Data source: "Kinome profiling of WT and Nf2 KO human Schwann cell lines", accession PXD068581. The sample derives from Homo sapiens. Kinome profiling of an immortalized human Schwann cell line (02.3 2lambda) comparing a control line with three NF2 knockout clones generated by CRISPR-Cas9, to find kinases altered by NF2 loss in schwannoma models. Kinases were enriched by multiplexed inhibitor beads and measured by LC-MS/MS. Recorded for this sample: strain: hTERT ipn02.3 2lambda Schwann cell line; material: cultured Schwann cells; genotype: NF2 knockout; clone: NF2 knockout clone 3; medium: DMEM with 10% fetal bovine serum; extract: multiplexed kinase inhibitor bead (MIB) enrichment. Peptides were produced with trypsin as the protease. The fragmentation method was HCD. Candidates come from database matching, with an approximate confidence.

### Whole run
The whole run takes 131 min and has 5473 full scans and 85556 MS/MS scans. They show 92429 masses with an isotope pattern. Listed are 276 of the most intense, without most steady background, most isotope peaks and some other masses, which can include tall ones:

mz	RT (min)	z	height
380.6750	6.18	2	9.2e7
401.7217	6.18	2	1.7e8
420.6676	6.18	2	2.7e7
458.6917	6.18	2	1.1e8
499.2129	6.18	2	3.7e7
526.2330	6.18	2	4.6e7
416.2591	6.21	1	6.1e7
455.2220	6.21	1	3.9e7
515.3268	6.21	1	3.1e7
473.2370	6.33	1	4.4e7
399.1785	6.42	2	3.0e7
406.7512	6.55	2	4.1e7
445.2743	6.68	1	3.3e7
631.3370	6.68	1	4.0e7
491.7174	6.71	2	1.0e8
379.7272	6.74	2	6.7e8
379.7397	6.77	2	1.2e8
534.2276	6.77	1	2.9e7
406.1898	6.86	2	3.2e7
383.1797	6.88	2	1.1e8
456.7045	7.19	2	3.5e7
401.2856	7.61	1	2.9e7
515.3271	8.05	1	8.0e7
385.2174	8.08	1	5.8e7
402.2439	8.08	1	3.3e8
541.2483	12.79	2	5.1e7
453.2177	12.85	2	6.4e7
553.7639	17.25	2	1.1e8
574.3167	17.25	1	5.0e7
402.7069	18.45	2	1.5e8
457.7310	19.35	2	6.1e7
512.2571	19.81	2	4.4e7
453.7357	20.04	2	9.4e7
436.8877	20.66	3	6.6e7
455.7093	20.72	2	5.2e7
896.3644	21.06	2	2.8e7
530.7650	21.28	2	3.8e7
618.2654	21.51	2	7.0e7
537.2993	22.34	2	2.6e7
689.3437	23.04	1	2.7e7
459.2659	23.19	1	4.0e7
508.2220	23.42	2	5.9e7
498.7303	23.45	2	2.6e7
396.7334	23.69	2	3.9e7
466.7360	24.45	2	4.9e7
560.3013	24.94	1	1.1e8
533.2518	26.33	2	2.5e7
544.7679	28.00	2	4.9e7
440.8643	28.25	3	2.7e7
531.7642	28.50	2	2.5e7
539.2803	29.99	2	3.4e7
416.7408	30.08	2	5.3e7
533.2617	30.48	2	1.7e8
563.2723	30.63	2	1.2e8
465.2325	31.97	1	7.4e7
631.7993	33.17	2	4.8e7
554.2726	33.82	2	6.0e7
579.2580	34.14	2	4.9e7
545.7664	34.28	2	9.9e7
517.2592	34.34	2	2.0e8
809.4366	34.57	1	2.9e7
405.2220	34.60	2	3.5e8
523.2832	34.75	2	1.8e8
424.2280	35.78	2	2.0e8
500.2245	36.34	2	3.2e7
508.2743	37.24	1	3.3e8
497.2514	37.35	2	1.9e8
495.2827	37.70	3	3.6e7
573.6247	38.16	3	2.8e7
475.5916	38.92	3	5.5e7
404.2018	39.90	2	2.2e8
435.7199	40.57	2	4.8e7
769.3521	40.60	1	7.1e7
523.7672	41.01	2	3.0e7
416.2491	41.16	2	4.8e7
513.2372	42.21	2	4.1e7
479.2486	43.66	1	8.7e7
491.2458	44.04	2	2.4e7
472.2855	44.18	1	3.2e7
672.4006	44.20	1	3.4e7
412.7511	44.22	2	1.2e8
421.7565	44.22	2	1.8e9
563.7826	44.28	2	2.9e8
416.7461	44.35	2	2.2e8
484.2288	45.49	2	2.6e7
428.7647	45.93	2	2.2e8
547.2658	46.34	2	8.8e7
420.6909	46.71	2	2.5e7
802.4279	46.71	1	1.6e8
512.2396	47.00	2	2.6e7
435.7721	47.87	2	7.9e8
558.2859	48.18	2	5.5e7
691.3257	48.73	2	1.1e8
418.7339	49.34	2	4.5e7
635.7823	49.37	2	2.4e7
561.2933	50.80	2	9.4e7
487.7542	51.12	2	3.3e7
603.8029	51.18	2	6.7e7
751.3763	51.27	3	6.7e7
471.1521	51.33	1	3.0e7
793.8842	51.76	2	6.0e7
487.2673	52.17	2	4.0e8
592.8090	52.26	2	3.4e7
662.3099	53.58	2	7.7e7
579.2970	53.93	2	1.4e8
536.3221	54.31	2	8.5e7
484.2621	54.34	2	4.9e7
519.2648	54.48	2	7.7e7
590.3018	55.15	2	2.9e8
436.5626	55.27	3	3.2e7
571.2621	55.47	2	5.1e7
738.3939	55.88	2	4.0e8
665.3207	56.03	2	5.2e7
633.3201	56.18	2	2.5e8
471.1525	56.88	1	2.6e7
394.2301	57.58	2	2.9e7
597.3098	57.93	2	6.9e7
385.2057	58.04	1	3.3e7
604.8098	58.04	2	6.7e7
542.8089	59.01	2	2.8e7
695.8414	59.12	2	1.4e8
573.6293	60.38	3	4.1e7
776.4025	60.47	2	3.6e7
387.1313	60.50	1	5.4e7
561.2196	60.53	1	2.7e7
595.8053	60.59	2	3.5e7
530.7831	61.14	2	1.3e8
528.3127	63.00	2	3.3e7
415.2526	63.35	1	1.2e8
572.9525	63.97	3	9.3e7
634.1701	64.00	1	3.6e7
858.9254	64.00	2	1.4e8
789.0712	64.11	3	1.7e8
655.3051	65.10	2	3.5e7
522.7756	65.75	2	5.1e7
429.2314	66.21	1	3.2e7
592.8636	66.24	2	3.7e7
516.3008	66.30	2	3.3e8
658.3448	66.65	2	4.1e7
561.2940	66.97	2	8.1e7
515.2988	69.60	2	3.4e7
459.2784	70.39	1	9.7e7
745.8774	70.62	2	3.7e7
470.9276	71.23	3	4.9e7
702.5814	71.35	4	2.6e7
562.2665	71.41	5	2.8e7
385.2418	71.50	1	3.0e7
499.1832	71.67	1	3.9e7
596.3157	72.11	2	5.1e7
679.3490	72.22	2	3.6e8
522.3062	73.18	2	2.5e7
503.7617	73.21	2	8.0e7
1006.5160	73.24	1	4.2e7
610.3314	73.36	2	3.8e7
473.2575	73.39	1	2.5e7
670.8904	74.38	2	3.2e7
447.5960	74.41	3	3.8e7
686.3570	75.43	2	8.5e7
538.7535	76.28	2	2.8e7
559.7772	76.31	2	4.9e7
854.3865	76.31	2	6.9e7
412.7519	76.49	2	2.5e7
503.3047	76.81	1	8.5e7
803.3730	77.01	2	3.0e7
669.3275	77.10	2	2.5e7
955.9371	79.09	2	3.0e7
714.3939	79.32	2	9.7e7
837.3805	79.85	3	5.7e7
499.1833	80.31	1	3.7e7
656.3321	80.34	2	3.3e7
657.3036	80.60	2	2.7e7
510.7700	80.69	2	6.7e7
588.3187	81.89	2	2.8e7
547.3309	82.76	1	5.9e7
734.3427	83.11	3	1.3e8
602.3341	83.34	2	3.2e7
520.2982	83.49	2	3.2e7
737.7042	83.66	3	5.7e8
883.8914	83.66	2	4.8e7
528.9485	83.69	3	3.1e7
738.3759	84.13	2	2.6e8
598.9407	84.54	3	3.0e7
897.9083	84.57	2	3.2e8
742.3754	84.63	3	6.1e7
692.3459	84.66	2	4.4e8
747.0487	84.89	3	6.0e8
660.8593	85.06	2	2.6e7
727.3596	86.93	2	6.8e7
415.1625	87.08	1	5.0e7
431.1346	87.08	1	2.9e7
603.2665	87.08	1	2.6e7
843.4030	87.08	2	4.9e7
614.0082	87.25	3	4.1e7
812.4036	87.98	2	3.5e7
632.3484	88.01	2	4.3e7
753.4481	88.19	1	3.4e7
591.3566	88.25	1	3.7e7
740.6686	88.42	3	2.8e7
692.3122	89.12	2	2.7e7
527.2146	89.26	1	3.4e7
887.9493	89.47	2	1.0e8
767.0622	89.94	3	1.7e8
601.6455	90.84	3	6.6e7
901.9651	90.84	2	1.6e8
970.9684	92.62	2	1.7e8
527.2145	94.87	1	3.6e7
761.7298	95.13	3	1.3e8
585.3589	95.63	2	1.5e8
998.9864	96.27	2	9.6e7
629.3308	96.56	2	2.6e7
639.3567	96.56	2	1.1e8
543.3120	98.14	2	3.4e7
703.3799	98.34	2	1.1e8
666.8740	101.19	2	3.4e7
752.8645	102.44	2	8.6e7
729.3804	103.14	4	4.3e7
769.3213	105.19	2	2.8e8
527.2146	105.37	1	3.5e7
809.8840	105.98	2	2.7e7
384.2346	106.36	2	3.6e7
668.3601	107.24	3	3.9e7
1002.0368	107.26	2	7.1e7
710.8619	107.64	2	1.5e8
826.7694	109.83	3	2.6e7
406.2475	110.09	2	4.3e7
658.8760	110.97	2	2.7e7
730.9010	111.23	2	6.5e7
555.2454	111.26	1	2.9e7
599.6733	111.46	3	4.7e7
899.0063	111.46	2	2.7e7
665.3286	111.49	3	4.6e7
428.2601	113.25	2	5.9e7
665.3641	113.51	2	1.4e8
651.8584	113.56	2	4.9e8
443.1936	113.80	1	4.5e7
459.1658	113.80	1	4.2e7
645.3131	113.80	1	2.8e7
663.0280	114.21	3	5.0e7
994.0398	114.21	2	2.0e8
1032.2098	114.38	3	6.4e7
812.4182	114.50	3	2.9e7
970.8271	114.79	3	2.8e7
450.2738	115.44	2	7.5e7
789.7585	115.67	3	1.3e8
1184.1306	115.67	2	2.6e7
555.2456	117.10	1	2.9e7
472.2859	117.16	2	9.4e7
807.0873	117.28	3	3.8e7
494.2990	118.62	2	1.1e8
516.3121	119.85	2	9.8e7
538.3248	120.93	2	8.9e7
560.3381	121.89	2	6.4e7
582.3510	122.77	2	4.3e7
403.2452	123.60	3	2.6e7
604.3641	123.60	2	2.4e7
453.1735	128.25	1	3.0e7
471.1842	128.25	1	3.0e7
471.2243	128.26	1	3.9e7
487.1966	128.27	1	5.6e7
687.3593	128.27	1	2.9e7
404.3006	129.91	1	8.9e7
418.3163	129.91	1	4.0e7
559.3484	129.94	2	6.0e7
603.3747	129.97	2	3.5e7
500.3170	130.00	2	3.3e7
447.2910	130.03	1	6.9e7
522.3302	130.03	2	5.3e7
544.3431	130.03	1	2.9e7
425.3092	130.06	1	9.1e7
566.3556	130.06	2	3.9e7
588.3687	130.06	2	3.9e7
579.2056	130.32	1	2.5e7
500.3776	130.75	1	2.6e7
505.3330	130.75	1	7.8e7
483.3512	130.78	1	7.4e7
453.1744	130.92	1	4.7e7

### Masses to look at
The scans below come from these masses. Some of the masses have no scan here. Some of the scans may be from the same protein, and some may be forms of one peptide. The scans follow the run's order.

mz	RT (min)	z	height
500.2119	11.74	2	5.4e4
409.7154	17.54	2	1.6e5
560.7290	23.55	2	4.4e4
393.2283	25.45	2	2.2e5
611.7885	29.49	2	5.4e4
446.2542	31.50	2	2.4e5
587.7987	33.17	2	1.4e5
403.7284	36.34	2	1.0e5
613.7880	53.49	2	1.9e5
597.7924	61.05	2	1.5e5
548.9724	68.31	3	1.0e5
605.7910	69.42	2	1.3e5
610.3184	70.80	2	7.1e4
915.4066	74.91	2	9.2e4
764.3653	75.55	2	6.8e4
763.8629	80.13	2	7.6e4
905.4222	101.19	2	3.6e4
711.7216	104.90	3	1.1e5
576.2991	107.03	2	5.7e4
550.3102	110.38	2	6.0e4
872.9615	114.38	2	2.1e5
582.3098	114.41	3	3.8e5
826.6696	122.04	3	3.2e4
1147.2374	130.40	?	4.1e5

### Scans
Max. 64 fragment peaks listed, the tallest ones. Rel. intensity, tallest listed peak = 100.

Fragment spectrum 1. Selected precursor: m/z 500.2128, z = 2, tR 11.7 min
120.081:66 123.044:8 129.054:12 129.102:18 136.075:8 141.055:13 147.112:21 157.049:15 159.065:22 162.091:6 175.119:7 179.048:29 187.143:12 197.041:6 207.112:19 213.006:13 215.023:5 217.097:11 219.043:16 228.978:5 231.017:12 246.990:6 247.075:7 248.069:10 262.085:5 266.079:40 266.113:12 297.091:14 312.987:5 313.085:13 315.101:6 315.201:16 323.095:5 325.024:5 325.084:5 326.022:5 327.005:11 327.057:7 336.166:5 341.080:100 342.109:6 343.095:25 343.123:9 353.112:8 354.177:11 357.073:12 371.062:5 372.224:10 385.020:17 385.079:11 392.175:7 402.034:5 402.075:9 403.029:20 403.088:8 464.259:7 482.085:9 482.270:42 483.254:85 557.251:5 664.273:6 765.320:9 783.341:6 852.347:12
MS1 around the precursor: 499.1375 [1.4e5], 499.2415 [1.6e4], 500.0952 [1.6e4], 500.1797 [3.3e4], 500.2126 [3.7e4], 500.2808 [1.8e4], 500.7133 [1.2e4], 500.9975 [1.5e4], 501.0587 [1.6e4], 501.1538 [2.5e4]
Identified fragments: 147.112 is y1; 664.273 is y5; 765.320 is y6; 852.347 is y7; 129.102 is y1-H2O; 217.097 is b2-H2O; 207.112 is a2; 120.081 is Imm-F
Proposed peptides:
1. FSTC[Carbamidomethyl]DNQK - 0.98
From: TGF-beta receptor type-2 (TGFBR2, P37173)

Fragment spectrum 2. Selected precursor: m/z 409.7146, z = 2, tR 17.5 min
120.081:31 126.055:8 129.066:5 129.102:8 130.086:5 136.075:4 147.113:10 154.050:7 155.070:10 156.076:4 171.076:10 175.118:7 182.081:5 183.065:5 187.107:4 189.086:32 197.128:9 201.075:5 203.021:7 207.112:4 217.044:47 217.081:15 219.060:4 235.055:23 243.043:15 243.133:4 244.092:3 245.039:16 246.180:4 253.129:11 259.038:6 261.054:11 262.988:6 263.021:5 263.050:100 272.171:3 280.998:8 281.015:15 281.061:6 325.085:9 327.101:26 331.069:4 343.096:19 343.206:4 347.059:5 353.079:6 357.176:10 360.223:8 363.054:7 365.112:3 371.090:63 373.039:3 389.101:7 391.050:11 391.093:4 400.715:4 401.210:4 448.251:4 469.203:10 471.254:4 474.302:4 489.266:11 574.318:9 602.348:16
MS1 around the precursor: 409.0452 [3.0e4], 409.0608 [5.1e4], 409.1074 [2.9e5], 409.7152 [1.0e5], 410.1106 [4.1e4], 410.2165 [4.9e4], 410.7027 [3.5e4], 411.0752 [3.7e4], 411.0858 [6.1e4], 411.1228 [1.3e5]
Identified fragments: 147.113 is y1; 246.180 is y2; 360.223 is y3; 489.266 is y4; 602.348 is y5; 217.081 is b2; 129.102 is y1-H2O; 130.086 is y1-NH3; 471.254 is y4-H2O; 189.086 is a2
Proposed peptides:
1. SEIENVK - 0.99
From: Keratin, type II cytoskeletal 71 (KRT71, Q3SY84) (or a close relative), a common contaminant

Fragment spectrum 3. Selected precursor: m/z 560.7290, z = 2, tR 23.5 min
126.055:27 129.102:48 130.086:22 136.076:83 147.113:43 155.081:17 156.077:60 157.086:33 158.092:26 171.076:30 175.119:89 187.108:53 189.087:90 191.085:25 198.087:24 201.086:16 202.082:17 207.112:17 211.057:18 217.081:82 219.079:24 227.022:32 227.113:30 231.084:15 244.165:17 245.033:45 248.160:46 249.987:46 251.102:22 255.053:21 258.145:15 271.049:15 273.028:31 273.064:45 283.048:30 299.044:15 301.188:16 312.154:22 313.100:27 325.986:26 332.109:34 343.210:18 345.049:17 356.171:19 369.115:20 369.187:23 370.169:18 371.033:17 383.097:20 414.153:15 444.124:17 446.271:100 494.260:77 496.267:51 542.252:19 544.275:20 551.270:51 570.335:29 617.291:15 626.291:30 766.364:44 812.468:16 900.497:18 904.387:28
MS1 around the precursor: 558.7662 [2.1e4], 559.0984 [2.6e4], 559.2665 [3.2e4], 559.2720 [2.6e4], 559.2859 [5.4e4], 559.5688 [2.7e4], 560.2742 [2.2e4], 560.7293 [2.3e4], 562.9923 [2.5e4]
Identified fragments: 156.077 is y1; 227.113 is y2; 369.187 is y4; 626.291 is y6; 904.387 is y8; 217.081 is b2; 332.109 is b3; 189.087 is a2; 136.076 is Imm-Y
Proposed peptides:
1. SEDYEQAAAH - 0.99
From: Conserved oligomeric Golgi complex subunit 4 (COG4, Q9H9E3)

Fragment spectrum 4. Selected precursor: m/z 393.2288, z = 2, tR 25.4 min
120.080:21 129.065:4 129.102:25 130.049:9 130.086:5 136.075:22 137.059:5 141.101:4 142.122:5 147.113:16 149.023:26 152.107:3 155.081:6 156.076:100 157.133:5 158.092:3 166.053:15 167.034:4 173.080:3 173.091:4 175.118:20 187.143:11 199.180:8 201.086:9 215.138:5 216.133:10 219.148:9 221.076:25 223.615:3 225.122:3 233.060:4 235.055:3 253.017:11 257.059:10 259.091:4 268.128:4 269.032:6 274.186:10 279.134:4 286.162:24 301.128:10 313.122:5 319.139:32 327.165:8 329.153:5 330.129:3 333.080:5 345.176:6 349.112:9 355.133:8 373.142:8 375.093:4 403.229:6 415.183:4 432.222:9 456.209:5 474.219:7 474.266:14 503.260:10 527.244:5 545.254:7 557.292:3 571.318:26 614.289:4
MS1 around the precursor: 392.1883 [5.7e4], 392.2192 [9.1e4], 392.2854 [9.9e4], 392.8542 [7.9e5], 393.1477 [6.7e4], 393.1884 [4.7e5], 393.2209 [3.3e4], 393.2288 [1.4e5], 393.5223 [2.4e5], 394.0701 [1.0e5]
Identified fragments: 175.118 is y1; 274.186 is y2; 403.229 is y3; 474.266 is y4; 571.318 is y5; 286.162 is y5 2+; 215.138 is b2; 158.092 is y1-NH3; 187.143 is a2
Proposed peptides:
1. LTPAEVR - 0.98
From: Conserved oligomeric Golgi complex subunit 4 (COG4, Q9H9E3)

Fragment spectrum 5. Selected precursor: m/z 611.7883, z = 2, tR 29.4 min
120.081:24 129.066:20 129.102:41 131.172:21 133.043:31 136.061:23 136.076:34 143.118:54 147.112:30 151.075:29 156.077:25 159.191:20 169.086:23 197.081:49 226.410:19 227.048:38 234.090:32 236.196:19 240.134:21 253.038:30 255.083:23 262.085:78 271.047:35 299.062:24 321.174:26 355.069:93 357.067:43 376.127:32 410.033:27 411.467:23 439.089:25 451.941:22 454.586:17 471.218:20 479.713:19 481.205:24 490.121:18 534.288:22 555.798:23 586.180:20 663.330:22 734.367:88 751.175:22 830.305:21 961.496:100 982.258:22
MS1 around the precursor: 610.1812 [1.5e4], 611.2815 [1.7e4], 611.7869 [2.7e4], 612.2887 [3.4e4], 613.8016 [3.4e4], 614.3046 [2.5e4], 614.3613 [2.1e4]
Identified fragments: 147.112 is y1; 321.174 is y3; 534.288 is y5; 663.330 is y6; 734.367 is y7; 961.496 is y9; 262.085 is b2; 376.127 is b3; 129.102 is y1-H2O; 234.090 is a2; 133.043 is Imm-C(cam)
Proposed peptides:
1. TC[Carbamidomethyl]NLAENVSSK - 0.99
From: Conserved oligomeric Golgi complex subunit 4 (COG4, Q9H9E3)

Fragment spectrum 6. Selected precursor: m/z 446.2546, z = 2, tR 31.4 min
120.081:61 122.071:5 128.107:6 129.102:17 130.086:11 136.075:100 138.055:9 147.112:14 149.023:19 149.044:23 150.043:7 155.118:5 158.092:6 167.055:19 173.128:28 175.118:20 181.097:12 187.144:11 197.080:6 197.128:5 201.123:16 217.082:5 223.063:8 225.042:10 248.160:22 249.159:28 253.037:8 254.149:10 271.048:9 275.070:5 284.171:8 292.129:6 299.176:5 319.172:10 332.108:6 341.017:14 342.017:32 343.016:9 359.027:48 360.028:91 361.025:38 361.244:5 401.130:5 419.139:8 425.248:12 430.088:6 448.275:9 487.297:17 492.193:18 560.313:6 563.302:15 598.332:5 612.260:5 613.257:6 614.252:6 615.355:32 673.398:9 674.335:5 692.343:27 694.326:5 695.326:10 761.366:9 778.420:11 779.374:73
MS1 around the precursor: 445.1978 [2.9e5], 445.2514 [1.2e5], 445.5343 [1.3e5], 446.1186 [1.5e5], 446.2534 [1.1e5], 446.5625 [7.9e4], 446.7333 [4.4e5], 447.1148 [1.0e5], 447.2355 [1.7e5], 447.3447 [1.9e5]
Identified fragments: 175.118 is y1; 487.297 is y4; 615.355 is y5; 778.420 is y6; 158.092 is y1-NH3; 598.332 is y5-NH3; 249.159 is a2; 136.075 is Imm-Y
Proposed peptides:
1. LYQAIQR - 0.98
From: Conserved oligomeric Golgi complex subunit 4 (COG4, Q9H9E3)

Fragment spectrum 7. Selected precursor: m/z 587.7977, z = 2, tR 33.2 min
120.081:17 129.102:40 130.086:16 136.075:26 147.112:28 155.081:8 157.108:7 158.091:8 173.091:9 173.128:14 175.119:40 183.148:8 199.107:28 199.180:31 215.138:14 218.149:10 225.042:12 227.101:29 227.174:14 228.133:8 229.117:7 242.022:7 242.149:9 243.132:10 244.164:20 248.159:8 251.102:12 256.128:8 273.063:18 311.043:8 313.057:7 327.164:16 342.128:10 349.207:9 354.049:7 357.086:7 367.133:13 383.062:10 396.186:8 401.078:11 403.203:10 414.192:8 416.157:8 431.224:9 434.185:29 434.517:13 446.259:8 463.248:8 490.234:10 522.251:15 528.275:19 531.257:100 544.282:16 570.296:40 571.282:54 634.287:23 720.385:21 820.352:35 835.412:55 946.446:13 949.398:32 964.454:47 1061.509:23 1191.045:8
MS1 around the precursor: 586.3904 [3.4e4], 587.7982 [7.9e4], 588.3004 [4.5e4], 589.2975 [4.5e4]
Identified fragments: 147.112 is y1; 248.159 is y2; 349.207 is y3; 463.248 is y4; 720.385 is y7; 835.412 is y8; 964.454 is y9; 1061.509 is y10; 531.257 is y10 2+; 129.102 is y1-H2O; 130.086 is y1-NH3; 946.446 is y9-H2O; 522.251 is y10-H2O 2+; 183.148 is a2; 342.128 is int(PED)
Proposed peptides:
1. IPEDGSLNTTK - 0.99
From: TGF-beta receptor type-2 (TGFBR2, P37173)

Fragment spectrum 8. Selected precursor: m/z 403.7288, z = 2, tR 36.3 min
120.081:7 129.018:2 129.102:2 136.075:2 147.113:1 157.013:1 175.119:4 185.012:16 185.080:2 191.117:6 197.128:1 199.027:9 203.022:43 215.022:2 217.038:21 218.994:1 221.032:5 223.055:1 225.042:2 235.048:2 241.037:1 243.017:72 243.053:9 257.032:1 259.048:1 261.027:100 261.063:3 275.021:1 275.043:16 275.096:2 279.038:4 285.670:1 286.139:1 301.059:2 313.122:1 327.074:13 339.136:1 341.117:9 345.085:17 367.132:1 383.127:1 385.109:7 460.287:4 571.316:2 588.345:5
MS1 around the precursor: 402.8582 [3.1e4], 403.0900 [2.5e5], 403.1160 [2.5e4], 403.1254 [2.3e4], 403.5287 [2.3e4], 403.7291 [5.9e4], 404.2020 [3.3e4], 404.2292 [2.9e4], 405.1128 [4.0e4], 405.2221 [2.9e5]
Identified fragments: 175.119 is y1; 460.287 is y4; 588.345 is y5; 571.316 is y5-NH3; 285.670 is y5-H2O 2+; 191.117 is a2; 120.081 is Imm-F
Proposed peptides:
1. AFQATLR - 0.90
From: Integrator complex assembly factor BRAT1 (BRAT1, Q6PJG6)

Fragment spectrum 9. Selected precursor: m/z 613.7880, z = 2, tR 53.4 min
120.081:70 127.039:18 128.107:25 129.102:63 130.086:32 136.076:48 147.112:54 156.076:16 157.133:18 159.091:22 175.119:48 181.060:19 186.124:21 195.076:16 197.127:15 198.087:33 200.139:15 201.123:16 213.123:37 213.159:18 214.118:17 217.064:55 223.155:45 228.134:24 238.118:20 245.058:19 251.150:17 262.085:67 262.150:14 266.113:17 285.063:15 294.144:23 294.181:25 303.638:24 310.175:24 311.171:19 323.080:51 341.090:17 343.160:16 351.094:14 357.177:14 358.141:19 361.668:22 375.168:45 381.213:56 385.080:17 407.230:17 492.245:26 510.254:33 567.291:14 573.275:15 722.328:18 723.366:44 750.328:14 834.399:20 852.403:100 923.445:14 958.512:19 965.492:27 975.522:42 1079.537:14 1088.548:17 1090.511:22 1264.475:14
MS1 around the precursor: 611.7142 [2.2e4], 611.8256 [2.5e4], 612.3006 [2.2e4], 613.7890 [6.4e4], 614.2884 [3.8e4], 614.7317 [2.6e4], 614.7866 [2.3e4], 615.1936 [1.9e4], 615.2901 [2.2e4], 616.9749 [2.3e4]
Identified fragments: 147.112 is y1; 294.181 is y2; 381.213 is y3; 510.254 is y4; 723.366 is y6; 852.403 is y7; 965.492 is y8; 1079.537 is y9; 262.085 is b2; 375.168 is b3; 129.102 is y1-H2O; 130.086 is y1-NH3; 492.245 is y4-H2O; 834.399 is y7-H2O; 198.087 is b2-CH4SO; 245.058 is b2-NH3; 311.171 is b3-CH4SO; 358.141 is b3-NH3; 343.160 is int(ENV); 357.177 is int(NLE); 120.081 is Imm-F
Proposed peptides:
1. M[Oxidation]NLENVESFK - 0.99
From: TGF-beta receptor type-2 (TGFBR2, P37173)

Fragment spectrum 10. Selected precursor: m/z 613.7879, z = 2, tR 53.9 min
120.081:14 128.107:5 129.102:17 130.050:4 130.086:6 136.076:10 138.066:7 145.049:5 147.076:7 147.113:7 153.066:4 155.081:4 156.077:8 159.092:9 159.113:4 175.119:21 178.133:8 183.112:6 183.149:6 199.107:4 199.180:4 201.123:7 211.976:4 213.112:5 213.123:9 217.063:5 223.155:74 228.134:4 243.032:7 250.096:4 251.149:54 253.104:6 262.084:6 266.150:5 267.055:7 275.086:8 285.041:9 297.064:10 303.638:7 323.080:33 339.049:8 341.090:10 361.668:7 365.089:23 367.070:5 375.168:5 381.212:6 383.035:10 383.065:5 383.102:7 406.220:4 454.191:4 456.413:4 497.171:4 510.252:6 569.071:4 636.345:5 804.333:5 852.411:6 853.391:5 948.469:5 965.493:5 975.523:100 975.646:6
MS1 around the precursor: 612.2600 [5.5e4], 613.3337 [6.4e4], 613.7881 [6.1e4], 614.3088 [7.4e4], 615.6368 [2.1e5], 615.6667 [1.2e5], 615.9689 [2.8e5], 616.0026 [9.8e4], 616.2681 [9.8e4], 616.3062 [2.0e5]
The same precursor as scan 9. Recurring here: that scan's b2, b3, y1, y3, y4, y7 and y8.
Identified fragments: 147.113 is y1; 381.212 is y3; 510.252 is y4; 852.411 is y7; 965.493 is y8; 262.084 is b2; 375.168 is b3; 129.102 is y1-H2O; 130.086 is y1-NH3; 948.469 is y8-NH3; 120.081 is Imm-F
Proposed peptides:
1. M[Oxidation]NLENVESFK - 0.90
From: TGF-beta receptor type-2 (TGFBR2, P37173)

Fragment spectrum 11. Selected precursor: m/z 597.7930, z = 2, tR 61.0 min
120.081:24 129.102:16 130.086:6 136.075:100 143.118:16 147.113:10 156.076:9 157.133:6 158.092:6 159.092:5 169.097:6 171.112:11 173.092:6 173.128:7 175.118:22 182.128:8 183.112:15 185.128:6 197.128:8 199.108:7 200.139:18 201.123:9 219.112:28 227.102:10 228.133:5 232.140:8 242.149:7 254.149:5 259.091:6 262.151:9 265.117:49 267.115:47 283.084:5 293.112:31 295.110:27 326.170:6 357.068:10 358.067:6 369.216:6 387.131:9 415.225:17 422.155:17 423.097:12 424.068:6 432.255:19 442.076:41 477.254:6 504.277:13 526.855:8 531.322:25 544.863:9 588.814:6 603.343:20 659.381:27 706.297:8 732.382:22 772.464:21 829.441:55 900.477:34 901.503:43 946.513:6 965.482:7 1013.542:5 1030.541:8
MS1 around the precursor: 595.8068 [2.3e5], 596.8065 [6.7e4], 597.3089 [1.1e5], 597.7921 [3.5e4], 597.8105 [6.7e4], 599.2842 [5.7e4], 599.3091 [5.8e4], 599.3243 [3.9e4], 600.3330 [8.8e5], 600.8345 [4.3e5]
Identified fragments: 175.118 is y1; 262.151 is y2; 504.277 is y4; 603.343 is y5; 732.382 is y6; 829.441 is y7; 415.225 is y7 2+; 900.477 is y8; 295.110 is b2; 158.092 is y1-NH3; 267.115 is a2; 326.170 is int(PEV); 136.075 is Imm-Y
Proposed peptides:
1. YMAPEVLESR - 0.99
From: TGF-beta receptor type-2 (TGFBR2, P37173)
Likely co-fragmented peptide: YEELQVTVGR/2 at m/z 597.31, with 232.140 is y2; 293.112 is b2; 422.155 is b3; 432.255 is y4; 531.322 is y5; 659.381 is y6; 772.464 is y7; 901.503 is y8

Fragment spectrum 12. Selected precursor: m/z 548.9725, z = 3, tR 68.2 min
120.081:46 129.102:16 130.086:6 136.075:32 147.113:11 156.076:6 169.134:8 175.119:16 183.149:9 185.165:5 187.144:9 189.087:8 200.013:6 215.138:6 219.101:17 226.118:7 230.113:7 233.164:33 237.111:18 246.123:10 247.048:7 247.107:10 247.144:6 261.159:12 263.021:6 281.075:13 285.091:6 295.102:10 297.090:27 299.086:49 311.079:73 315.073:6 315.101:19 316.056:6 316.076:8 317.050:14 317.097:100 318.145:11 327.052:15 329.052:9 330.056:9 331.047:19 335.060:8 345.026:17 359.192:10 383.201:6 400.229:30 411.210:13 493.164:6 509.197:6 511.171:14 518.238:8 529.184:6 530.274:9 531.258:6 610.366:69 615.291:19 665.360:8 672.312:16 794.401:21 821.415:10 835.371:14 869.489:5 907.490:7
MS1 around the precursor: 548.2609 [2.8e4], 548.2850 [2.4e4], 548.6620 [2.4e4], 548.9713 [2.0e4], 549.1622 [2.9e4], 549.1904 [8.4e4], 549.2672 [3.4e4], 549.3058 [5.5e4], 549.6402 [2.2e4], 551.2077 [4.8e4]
Identified fragments: 175.119 is y1; 400.229 is y3; 610.366 is y5; 215.138 is b2; 665.360 is b6; 794.401 is b7; 907.490 is b8; 383.201 is y3-NH3; 187.144 is a2
Proposed peptides:
1. TLAHLEELQPLPQR - 0.99
From: Integrator complex assembly factor BRAT1 (BRAT1, Q6PJG6)

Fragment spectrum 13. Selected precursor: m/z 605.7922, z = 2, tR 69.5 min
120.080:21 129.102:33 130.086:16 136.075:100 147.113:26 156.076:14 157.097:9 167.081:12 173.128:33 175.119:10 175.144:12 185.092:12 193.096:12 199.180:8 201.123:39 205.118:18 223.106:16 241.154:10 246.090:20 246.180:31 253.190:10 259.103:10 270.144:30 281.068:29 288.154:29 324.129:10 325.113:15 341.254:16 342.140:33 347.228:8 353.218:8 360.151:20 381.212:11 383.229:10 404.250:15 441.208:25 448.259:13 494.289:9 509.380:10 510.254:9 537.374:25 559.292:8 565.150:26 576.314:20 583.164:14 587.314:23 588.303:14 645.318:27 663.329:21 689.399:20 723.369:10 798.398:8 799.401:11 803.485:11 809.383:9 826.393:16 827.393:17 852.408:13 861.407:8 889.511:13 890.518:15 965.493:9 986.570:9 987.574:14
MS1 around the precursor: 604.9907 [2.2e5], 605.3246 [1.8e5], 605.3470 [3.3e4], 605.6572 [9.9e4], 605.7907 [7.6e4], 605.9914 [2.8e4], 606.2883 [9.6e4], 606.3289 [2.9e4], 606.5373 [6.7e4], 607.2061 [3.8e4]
Compared with scan 10, the neutral mass is about 15.99 Da lighter. Recurring here: that scan's y1, y3, y4, y7 and y8. Shifted by that mass: scan 10's b2 to 246.090.
Identified fragments: 147.113 is y1; 381.212 is y3; 510.254 is y4; 723.369 is y6; 852.408 is y7; 965.493 is y8; 246.090 is b2; 129.102 is y1-H2O; 130.086 is y1-NH3; 120.080 is Imm-F
Proposed peptides:
1. MNLENVESFK - 0.90
From: TGF-beta receptor type-2 (TGFBR2, P37173)

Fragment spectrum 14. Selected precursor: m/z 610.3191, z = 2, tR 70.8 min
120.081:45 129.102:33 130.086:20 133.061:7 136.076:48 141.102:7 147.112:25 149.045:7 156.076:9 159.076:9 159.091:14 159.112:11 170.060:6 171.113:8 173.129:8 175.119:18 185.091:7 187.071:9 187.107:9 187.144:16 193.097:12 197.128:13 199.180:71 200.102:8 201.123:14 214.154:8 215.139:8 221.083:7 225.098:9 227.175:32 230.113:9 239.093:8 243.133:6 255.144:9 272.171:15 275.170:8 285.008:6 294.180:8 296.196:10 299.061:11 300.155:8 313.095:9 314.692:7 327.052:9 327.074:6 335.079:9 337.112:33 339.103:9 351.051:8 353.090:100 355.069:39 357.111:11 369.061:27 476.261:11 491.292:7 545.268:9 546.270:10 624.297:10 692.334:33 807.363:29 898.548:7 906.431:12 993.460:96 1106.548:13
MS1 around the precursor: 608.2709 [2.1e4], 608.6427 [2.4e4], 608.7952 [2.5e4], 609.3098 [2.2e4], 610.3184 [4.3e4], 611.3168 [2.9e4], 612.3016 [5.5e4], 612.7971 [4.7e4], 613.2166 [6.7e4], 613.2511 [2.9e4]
Identified fragments: 175.119 is y1; 272.171 is y2; 476.261 is y4; 692.334 is y6; 807.363 is y7; 906.431 is y8; 993.460 is y9; 1106.548 is y10; 227.175 is b2; 255.144 is y2-NH3; 545.268 is y10-NH3 2+; 296.196 is b3-H2O; 199.180 is a2; 120.081 is Imm-F
Proposed peptides:
1. ILSVDSEGFPR - 0.99
From: Integrator complex assembly factor BRAT1 (BRAT1, Q6PJG6)

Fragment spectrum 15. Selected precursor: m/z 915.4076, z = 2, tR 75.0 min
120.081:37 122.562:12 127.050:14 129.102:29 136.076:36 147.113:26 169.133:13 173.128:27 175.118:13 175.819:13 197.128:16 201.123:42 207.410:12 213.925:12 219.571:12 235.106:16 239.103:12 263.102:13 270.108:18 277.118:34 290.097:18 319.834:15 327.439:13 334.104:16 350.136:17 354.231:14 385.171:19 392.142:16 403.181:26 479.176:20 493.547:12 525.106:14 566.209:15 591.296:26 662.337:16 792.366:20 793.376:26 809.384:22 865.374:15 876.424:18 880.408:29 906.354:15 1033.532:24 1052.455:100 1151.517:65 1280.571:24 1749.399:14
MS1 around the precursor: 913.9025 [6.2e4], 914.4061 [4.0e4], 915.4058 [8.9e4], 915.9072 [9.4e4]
Identified fragments: 147.113 is y1; 591.296 is y5; 662.337 is y6; 793.376 is y7; 880.408 is y8; 1052.455 is y10; 1151.517 is y11; 1280.571 is y12; 201.123 is b2; 403.181 is b4; 129.102 is y1-H2O; 385.171 is b4-H2O; 173.128 is a2; 235.106 is int(DF-CO); 263.102 is int(DF); 277.118 is int(FE); 290.097 is int(SSD); 334.104 is int(DSM); 350.136 is int(SDF); 392.142 is int(DFE); 479.176 is int(SDFE); 120.081 is Imm-F
Proposed peptides:
1. ISSDFEVGDSMASEEVK - 0.99
From: Conserved oligomeric Golgi complex subunit 4 (COG4, Q9H9E3)

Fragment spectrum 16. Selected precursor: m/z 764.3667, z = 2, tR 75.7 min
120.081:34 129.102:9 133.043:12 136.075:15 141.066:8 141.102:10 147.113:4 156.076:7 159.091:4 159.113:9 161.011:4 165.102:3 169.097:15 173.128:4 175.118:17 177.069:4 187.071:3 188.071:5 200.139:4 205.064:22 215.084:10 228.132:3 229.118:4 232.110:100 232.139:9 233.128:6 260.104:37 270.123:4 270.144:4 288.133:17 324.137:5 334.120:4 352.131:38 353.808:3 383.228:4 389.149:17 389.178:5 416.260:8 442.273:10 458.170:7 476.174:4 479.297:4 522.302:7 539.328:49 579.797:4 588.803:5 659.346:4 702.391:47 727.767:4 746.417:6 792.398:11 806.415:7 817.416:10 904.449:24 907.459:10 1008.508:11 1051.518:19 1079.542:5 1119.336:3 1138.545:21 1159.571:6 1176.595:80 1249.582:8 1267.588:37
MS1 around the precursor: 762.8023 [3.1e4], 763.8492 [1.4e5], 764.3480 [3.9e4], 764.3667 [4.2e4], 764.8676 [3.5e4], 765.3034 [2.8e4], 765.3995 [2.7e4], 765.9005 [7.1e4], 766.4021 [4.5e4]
Identified fragments: 175.118 is y1; 416.260 is y3; 659.346 is y5; 806.415 is y6; 907.459 is y7; 1008.508 is y8; 1079.542 is y9; 1176.595 is y10; 588.803 is y10 2+; 205.064 is b2; 352.131 is b3; 1159.571 is y10-NH3; 579.797 is y10-H2O 2+; 141.066 is b2-CH4SO; 288.133 is b3-CH4SO; 334.120 is b3-H2O; 177.069 is a2; 324.137 is a3; 270.144 is int(PAT); 120.081 is Imm-F
Proposed peptides:
1. M[Oxidation]GFPATTFQDIQR - 0.99
From: Conserved oligomeric Golgi complex subunit 4 (COG4, Q9H9E3)

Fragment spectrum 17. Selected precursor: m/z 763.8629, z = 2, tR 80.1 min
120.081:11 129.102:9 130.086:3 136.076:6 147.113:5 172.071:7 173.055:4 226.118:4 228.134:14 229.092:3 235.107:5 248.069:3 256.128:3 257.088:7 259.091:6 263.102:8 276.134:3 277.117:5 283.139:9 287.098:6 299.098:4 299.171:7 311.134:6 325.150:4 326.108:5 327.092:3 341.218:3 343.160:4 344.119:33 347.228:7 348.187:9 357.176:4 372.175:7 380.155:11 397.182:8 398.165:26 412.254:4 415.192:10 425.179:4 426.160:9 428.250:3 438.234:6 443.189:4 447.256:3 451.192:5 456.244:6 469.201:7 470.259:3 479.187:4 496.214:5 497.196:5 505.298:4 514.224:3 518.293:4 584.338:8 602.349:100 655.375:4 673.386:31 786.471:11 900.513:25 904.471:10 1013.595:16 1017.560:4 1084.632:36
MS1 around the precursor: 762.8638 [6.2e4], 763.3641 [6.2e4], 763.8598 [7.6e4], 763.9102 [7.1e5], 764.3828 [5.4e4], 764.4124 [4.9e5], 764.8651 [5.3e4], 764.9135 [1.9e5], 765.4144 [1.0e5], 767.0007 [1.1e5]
Identified fragments: 147.113 is y1; 348.187 is y3; 447.256 is y4; 518.293 is y5; 904.471 is y9; 1017.560 is y10; 263.102 is b2; 129.102 is y1-H2O; 130.086 is y1-NH3; 235.107 is a2; 120.081 is Imm-F
Proposed peptides:
1. FDSC[Carbamidomethyl]LSDLAAVSNK - 0.90
From: Conserved oligomeric Golgi complex subunit 4 (COG4, Q9H9E3)

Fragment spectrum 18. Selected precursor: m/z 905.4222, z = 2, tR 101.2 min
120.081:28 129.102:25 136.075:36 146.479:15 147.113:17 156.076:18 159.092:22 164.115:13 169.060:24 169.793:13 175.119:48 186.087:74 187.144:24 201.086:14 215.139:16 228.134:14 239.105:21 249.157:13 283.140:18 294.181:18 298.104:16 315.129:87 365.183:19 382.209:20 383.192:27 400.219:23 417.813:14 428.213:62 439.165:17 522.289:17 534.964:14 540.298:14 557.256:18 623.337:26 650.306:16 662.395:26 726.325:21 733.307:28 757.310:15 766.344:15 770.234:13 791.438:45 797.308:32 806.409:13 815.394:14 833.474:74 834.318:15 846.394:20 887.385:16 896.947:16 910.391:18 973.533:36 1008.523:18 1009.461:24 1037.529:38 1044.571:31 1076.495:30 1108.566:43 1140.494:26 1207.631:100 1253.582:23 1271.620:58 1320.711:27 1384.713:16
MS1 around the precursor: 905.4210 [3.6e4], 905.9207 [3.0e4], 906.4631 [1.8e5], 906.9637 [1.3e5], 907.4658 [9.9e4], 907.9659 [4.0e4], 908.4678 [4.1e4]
Identified fragments: 175.119 is y1; 797.308 is y7; 910.391 is y8; 1009.461 is y9; 1140.494 is y10; 1253.582 is y11; 201.086 is b2; 557.256 is b5; 733.307 is y7-CH4SO; 846.394 is y8-CH4SO; 1076.495 is y10-CH4SO
Proposed peptides:
1. AEENLLMVLGTDM[Oxidation]SDR - 0.85
From: Conserved oligomeric Golgi complex subunit 4 (COG4, Q9H9E3)

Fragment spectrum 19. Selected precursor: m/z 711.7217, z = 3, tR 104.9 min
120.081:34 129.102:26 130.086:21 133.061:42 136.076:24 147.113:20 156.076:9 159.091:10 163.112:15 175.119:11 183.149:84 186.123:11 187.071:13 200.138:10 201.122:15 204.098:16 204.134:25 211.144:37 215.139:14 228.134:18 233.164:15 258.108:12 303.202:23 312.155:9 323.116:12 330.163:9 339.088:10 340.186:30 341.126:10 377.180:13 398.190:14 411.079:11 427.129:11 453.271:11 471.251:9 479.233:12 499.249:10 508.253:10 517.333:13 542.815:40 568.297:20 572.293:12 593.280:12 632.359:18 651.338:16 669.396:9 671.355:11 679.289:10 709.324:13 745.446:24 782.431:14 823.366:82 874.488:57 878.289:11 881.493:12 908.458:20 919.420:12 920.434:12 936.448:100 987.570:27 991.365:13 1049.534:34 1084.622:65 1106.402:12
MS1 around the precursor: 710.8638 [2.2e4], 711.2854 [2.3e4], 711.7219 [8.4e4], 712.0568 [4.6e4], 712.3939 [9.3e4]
Identified fragments: 147.113 is y1; 204.134 is y2; 303.202 is y3; 517.333 is y5; 632.359 is y6; 745.446 is y7; 874.488 is y8; 987.570 is y9; 1084.622 is y10; 542.815 is y10 2+; 228.134 is b2; 479.233 is b4; 593.280 is b5; 823.366 is b7; 936.448 is b8; 1049.534 is b9; 129.102 is y1-H2O; 130.086 is y1-NH3; 186.123 is y2-H2O; 919.420 is b8-NH3; 200.138 is a2; 908.458 is a8; 183.149 is int(LP-CO); 211.144 is int(LP); 215.139 is int(TL); 312.155 is int(LDT-H2O); 330.163 is int(LDT); 340.186 is int(PIE); 453.271 is int(ELLP); 568.297 is int(PIELD)
Proposed peptides:
1. NINHNTELLPIELDTLVGK - 0.99
From: TGF-beta receptor type-2 (TGFBR2, P37173)

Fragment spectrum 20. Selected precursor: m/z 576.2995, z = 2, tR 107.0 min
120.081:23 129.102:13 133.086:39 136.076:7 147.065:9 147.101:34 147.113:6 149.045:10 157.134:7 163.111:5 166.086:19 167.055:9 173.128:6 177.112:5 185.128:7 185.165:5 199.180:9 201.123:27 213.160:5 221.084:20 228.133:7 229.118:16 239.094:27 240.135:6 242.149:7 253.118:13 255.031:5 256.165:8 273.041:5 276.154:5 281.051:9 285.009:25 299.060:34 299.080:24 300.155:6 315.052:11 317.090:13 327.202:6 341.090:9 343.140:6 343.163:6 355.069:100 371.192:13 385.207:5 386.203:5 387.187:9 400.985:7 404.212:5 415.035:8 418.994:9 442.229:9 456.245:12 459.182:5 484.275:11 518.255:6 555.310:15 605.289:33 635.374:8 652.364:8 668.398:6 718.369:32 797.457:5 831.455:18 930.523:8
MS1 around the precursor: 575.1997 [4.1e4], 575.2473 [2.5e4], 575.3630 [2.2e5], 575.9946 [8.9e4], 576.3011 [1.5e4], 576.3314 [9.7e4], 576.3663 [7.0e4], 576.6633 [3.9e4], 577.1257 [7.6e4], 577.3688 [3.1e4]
Identified fragments: 166.086 is y1; 253.118 is y2; 228.133 is b2; 343.163 is b3; 456.245 is b4; 120.081 is Imm-F
Proposed peptides:
1. VQDLSSGVLSF - 0.75
From: Integrator complex assembly factor BRAT1 (BRAT1, Q6PJG6), if the peptide is right

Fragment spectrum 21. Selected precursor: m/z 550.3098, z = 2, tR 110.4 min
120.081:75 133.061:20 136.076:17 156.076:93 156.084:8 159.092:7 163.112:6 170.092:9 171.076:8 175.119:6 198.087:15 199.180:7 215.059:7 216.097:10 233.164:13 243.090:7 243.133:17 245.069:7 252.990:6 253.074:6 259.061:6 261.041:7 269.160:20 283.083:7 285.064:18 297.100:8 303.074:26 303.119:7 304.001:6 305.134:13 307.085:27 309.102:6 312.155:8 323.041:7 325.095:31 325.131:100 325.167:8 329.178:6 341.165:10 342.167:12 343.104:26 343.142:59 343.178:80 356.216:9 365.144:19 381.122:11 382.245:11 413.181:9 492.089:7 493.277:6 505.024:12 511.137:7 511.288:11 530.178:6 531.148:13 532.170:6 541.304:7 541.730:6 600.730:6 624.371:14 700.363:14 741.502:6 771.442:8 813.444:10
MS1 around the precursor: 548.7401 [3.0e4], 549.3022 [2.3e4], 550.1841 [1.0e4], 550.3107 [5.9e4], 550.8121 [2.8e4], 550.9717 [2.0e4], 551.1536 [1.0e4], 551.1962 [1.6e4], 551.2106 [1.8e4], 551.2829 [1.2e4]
Identified fragments: 156.076 is y1; 269.160 is y2; 382.245 is y3; 511.288 is y4; 624.371 is y5; 771.442 is y6; 216.097 is b2; 329.178 is b3; 493.277 is y4-H2O; 198.087 is b2-H2O; 312.155 is b3-NH3; 700.363 is b6-H2O; 813.444 is b7-H2O; 541.304 is precursor-H2O 2+; 356.216 is int(LEL); 120.081 is Imm-F
Proposed peptides:
1. QSLFLELLH - 0.99
From: Integrator complex assembly factor BRAT1 (BRAT1, Q6PJG6)

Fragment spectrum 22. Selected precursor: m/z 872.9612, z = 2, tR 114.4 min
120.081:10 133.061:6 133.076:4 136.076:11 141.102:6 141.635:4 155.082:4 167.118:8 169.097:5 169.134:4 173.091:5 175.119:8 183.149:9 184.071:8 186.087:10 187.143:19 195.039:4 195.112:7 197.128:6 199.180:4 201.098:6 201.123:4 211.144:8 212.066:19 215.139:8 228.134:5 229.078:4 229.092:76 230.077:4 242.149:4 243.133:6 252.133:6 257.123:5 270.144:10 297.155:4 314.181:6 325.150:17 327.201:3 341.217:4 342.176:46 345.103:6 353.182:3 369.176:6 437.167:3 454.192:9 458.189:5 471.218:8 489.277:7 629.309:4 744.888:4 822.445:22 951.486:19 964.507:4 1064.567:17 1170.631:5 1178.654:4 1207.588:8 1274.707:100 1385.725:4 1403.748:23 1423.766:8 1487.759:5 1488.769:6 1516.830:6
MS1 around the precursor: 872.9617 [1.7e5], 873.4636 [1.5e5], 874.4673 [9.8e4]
Identified fragments: 175.119 is y1; 489.277 is y4; 822.445 is y7; 951.486 is y8; 1064.567 is y9; 1274.707 is y11; 1403.748 is y12; 1516.830 is y13; 229.092 is b2; 342.176 is b3; 471.218 is b4; 1385.725 is y12-H2O; 212.066 is b2-NH3; 325.150 is b3-NH3; 454.192 is b4-NH3; 201.098 is a2; 314.181 is a3; 183.149 is int(PI-CO); 201.123 is int(IS); 211.144 is int(PI); 215.139 is int(LE-CO); 228.134 is int(NL); 243.133 is int(LE); 136.076 is Imm-Y
Proposed peptides:
1. NNLEPILEGYISNLR - 0.99
From: Keratin, type II cytoskeletal 71 (KRT71, Q3SY84) (or a close relative), a common contaminant

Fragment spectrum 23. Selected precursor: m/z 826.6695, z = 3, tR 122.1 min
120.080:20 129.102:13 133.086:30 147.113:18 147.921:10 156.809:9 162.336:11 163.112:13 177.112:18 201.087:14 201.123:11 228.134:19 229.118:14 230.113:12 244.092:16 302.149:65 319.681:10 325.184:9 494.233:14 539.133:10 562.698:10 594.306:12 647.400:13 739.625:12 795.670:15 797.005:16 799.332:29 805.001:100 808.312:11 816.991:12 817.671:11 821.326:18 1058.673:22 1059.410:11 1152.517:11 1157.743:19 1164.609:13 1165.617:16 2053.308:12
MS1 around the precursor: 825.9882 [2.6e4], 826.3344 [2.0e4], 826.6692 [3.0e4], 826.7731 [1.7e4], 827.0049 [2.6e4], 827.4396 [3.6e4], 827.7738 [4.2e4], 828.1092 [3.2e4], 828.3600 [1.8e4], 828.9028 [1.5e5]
Identified fragments: nothing assigned
Proposed peptides: none found

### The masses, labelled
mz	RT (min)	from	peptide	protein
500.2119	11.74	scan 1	FSTC[Carbamidomethyl]DNQK	TGFBR2
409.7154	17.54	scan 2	SEIENVK	KRT71 (or a close relative), a contaminant
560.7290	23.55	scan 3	SEDYEQAAAH	COG4
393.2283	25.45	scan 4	LTPAEVR	COG4
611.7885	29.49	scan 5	TC[Carbamidomethyl]NLAENVSSK	COG4
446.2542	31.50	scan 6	LYQAIQR	COG4
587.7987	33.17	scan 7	IPEDGSLNTTK	TGFBR2
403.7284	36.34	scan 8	AFQATLR	BRAT1
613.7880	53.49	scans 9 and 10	M[Oxidation]NLENVESFK	TGFBR2
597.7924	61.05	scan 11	YMAPEVLESR	TGFBR2
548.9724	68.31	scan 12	TLAHLEELQPLPQR	BRAT1
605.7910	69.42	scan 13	MNLENVESFK	TGFBR2
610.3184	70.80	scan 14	ILSVDSEGFPR	BRAT1
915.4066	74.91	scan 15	ISSDFEVGDSMASEEVK	COG4
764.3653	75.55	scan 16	M[Oxidation]GFPATTFQDIQR	COG4
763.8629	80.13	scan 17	FDSC[Carbamidomethyl]LSDLAAVSNK	COG4
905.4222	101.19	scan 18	AEENLLMVLGTDM[Oxidation]SDR	COG4
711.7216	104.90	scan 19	NINHNTELLPIELDTLVGK	TGFBR2
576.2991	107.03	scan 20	VQDLSSGVLSF (uncertain)	BRAT1, if the peptide is right
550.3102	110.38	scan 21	QSLFLELLH	BRAT1
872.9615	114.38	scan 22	NNLEPILEGYISNLR	KRT71 (or a close relative), a contaminant
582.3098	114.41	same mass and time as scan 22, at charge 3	NNLEPILEGYISNLR	KRT71 (or a close relative), a contaminant
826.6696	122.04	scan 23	not assigned	-
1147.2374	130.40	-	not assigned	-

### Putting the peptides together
- Scans 1, 7, 9, 10, 11, 13 and 19: 5 peptides of TGF-beta receptor type-2 (TGFBR2, P37173). These scans cover residues 58-65, 234-252, 424-443 and 557-567 of its 567 residues.
- Scans 2 and 22: 2 peptides of Keratin, type II cytoskeletal 71 (KRT71, Q3SY84), a common contaminant. These scans cover residues 175-189 and 360-366 of its 523 residues. 1 of the peptides could also come from a close relative.
- Scans 3, 4, 5, 6, 15, 16, 17 and 18: 8 peptides of Conserved oligomeric Golgi complex subunit 4 (COG4, Q9H9E3). These scans cover residues 101-111, 122-128, 148-157, 247-262, 377-393, 499-511, 586-599 and 760-766 of its 785 residues.
- Scans 8, 12, 14 and 21: 4 peptides of Integrator complex assembly factor BRAT1 (BRAT1, Q6PJG6). These scans cover residues 368-381, 470-476 and 590-609 of its 821 residues. Scan 20 may belong here too.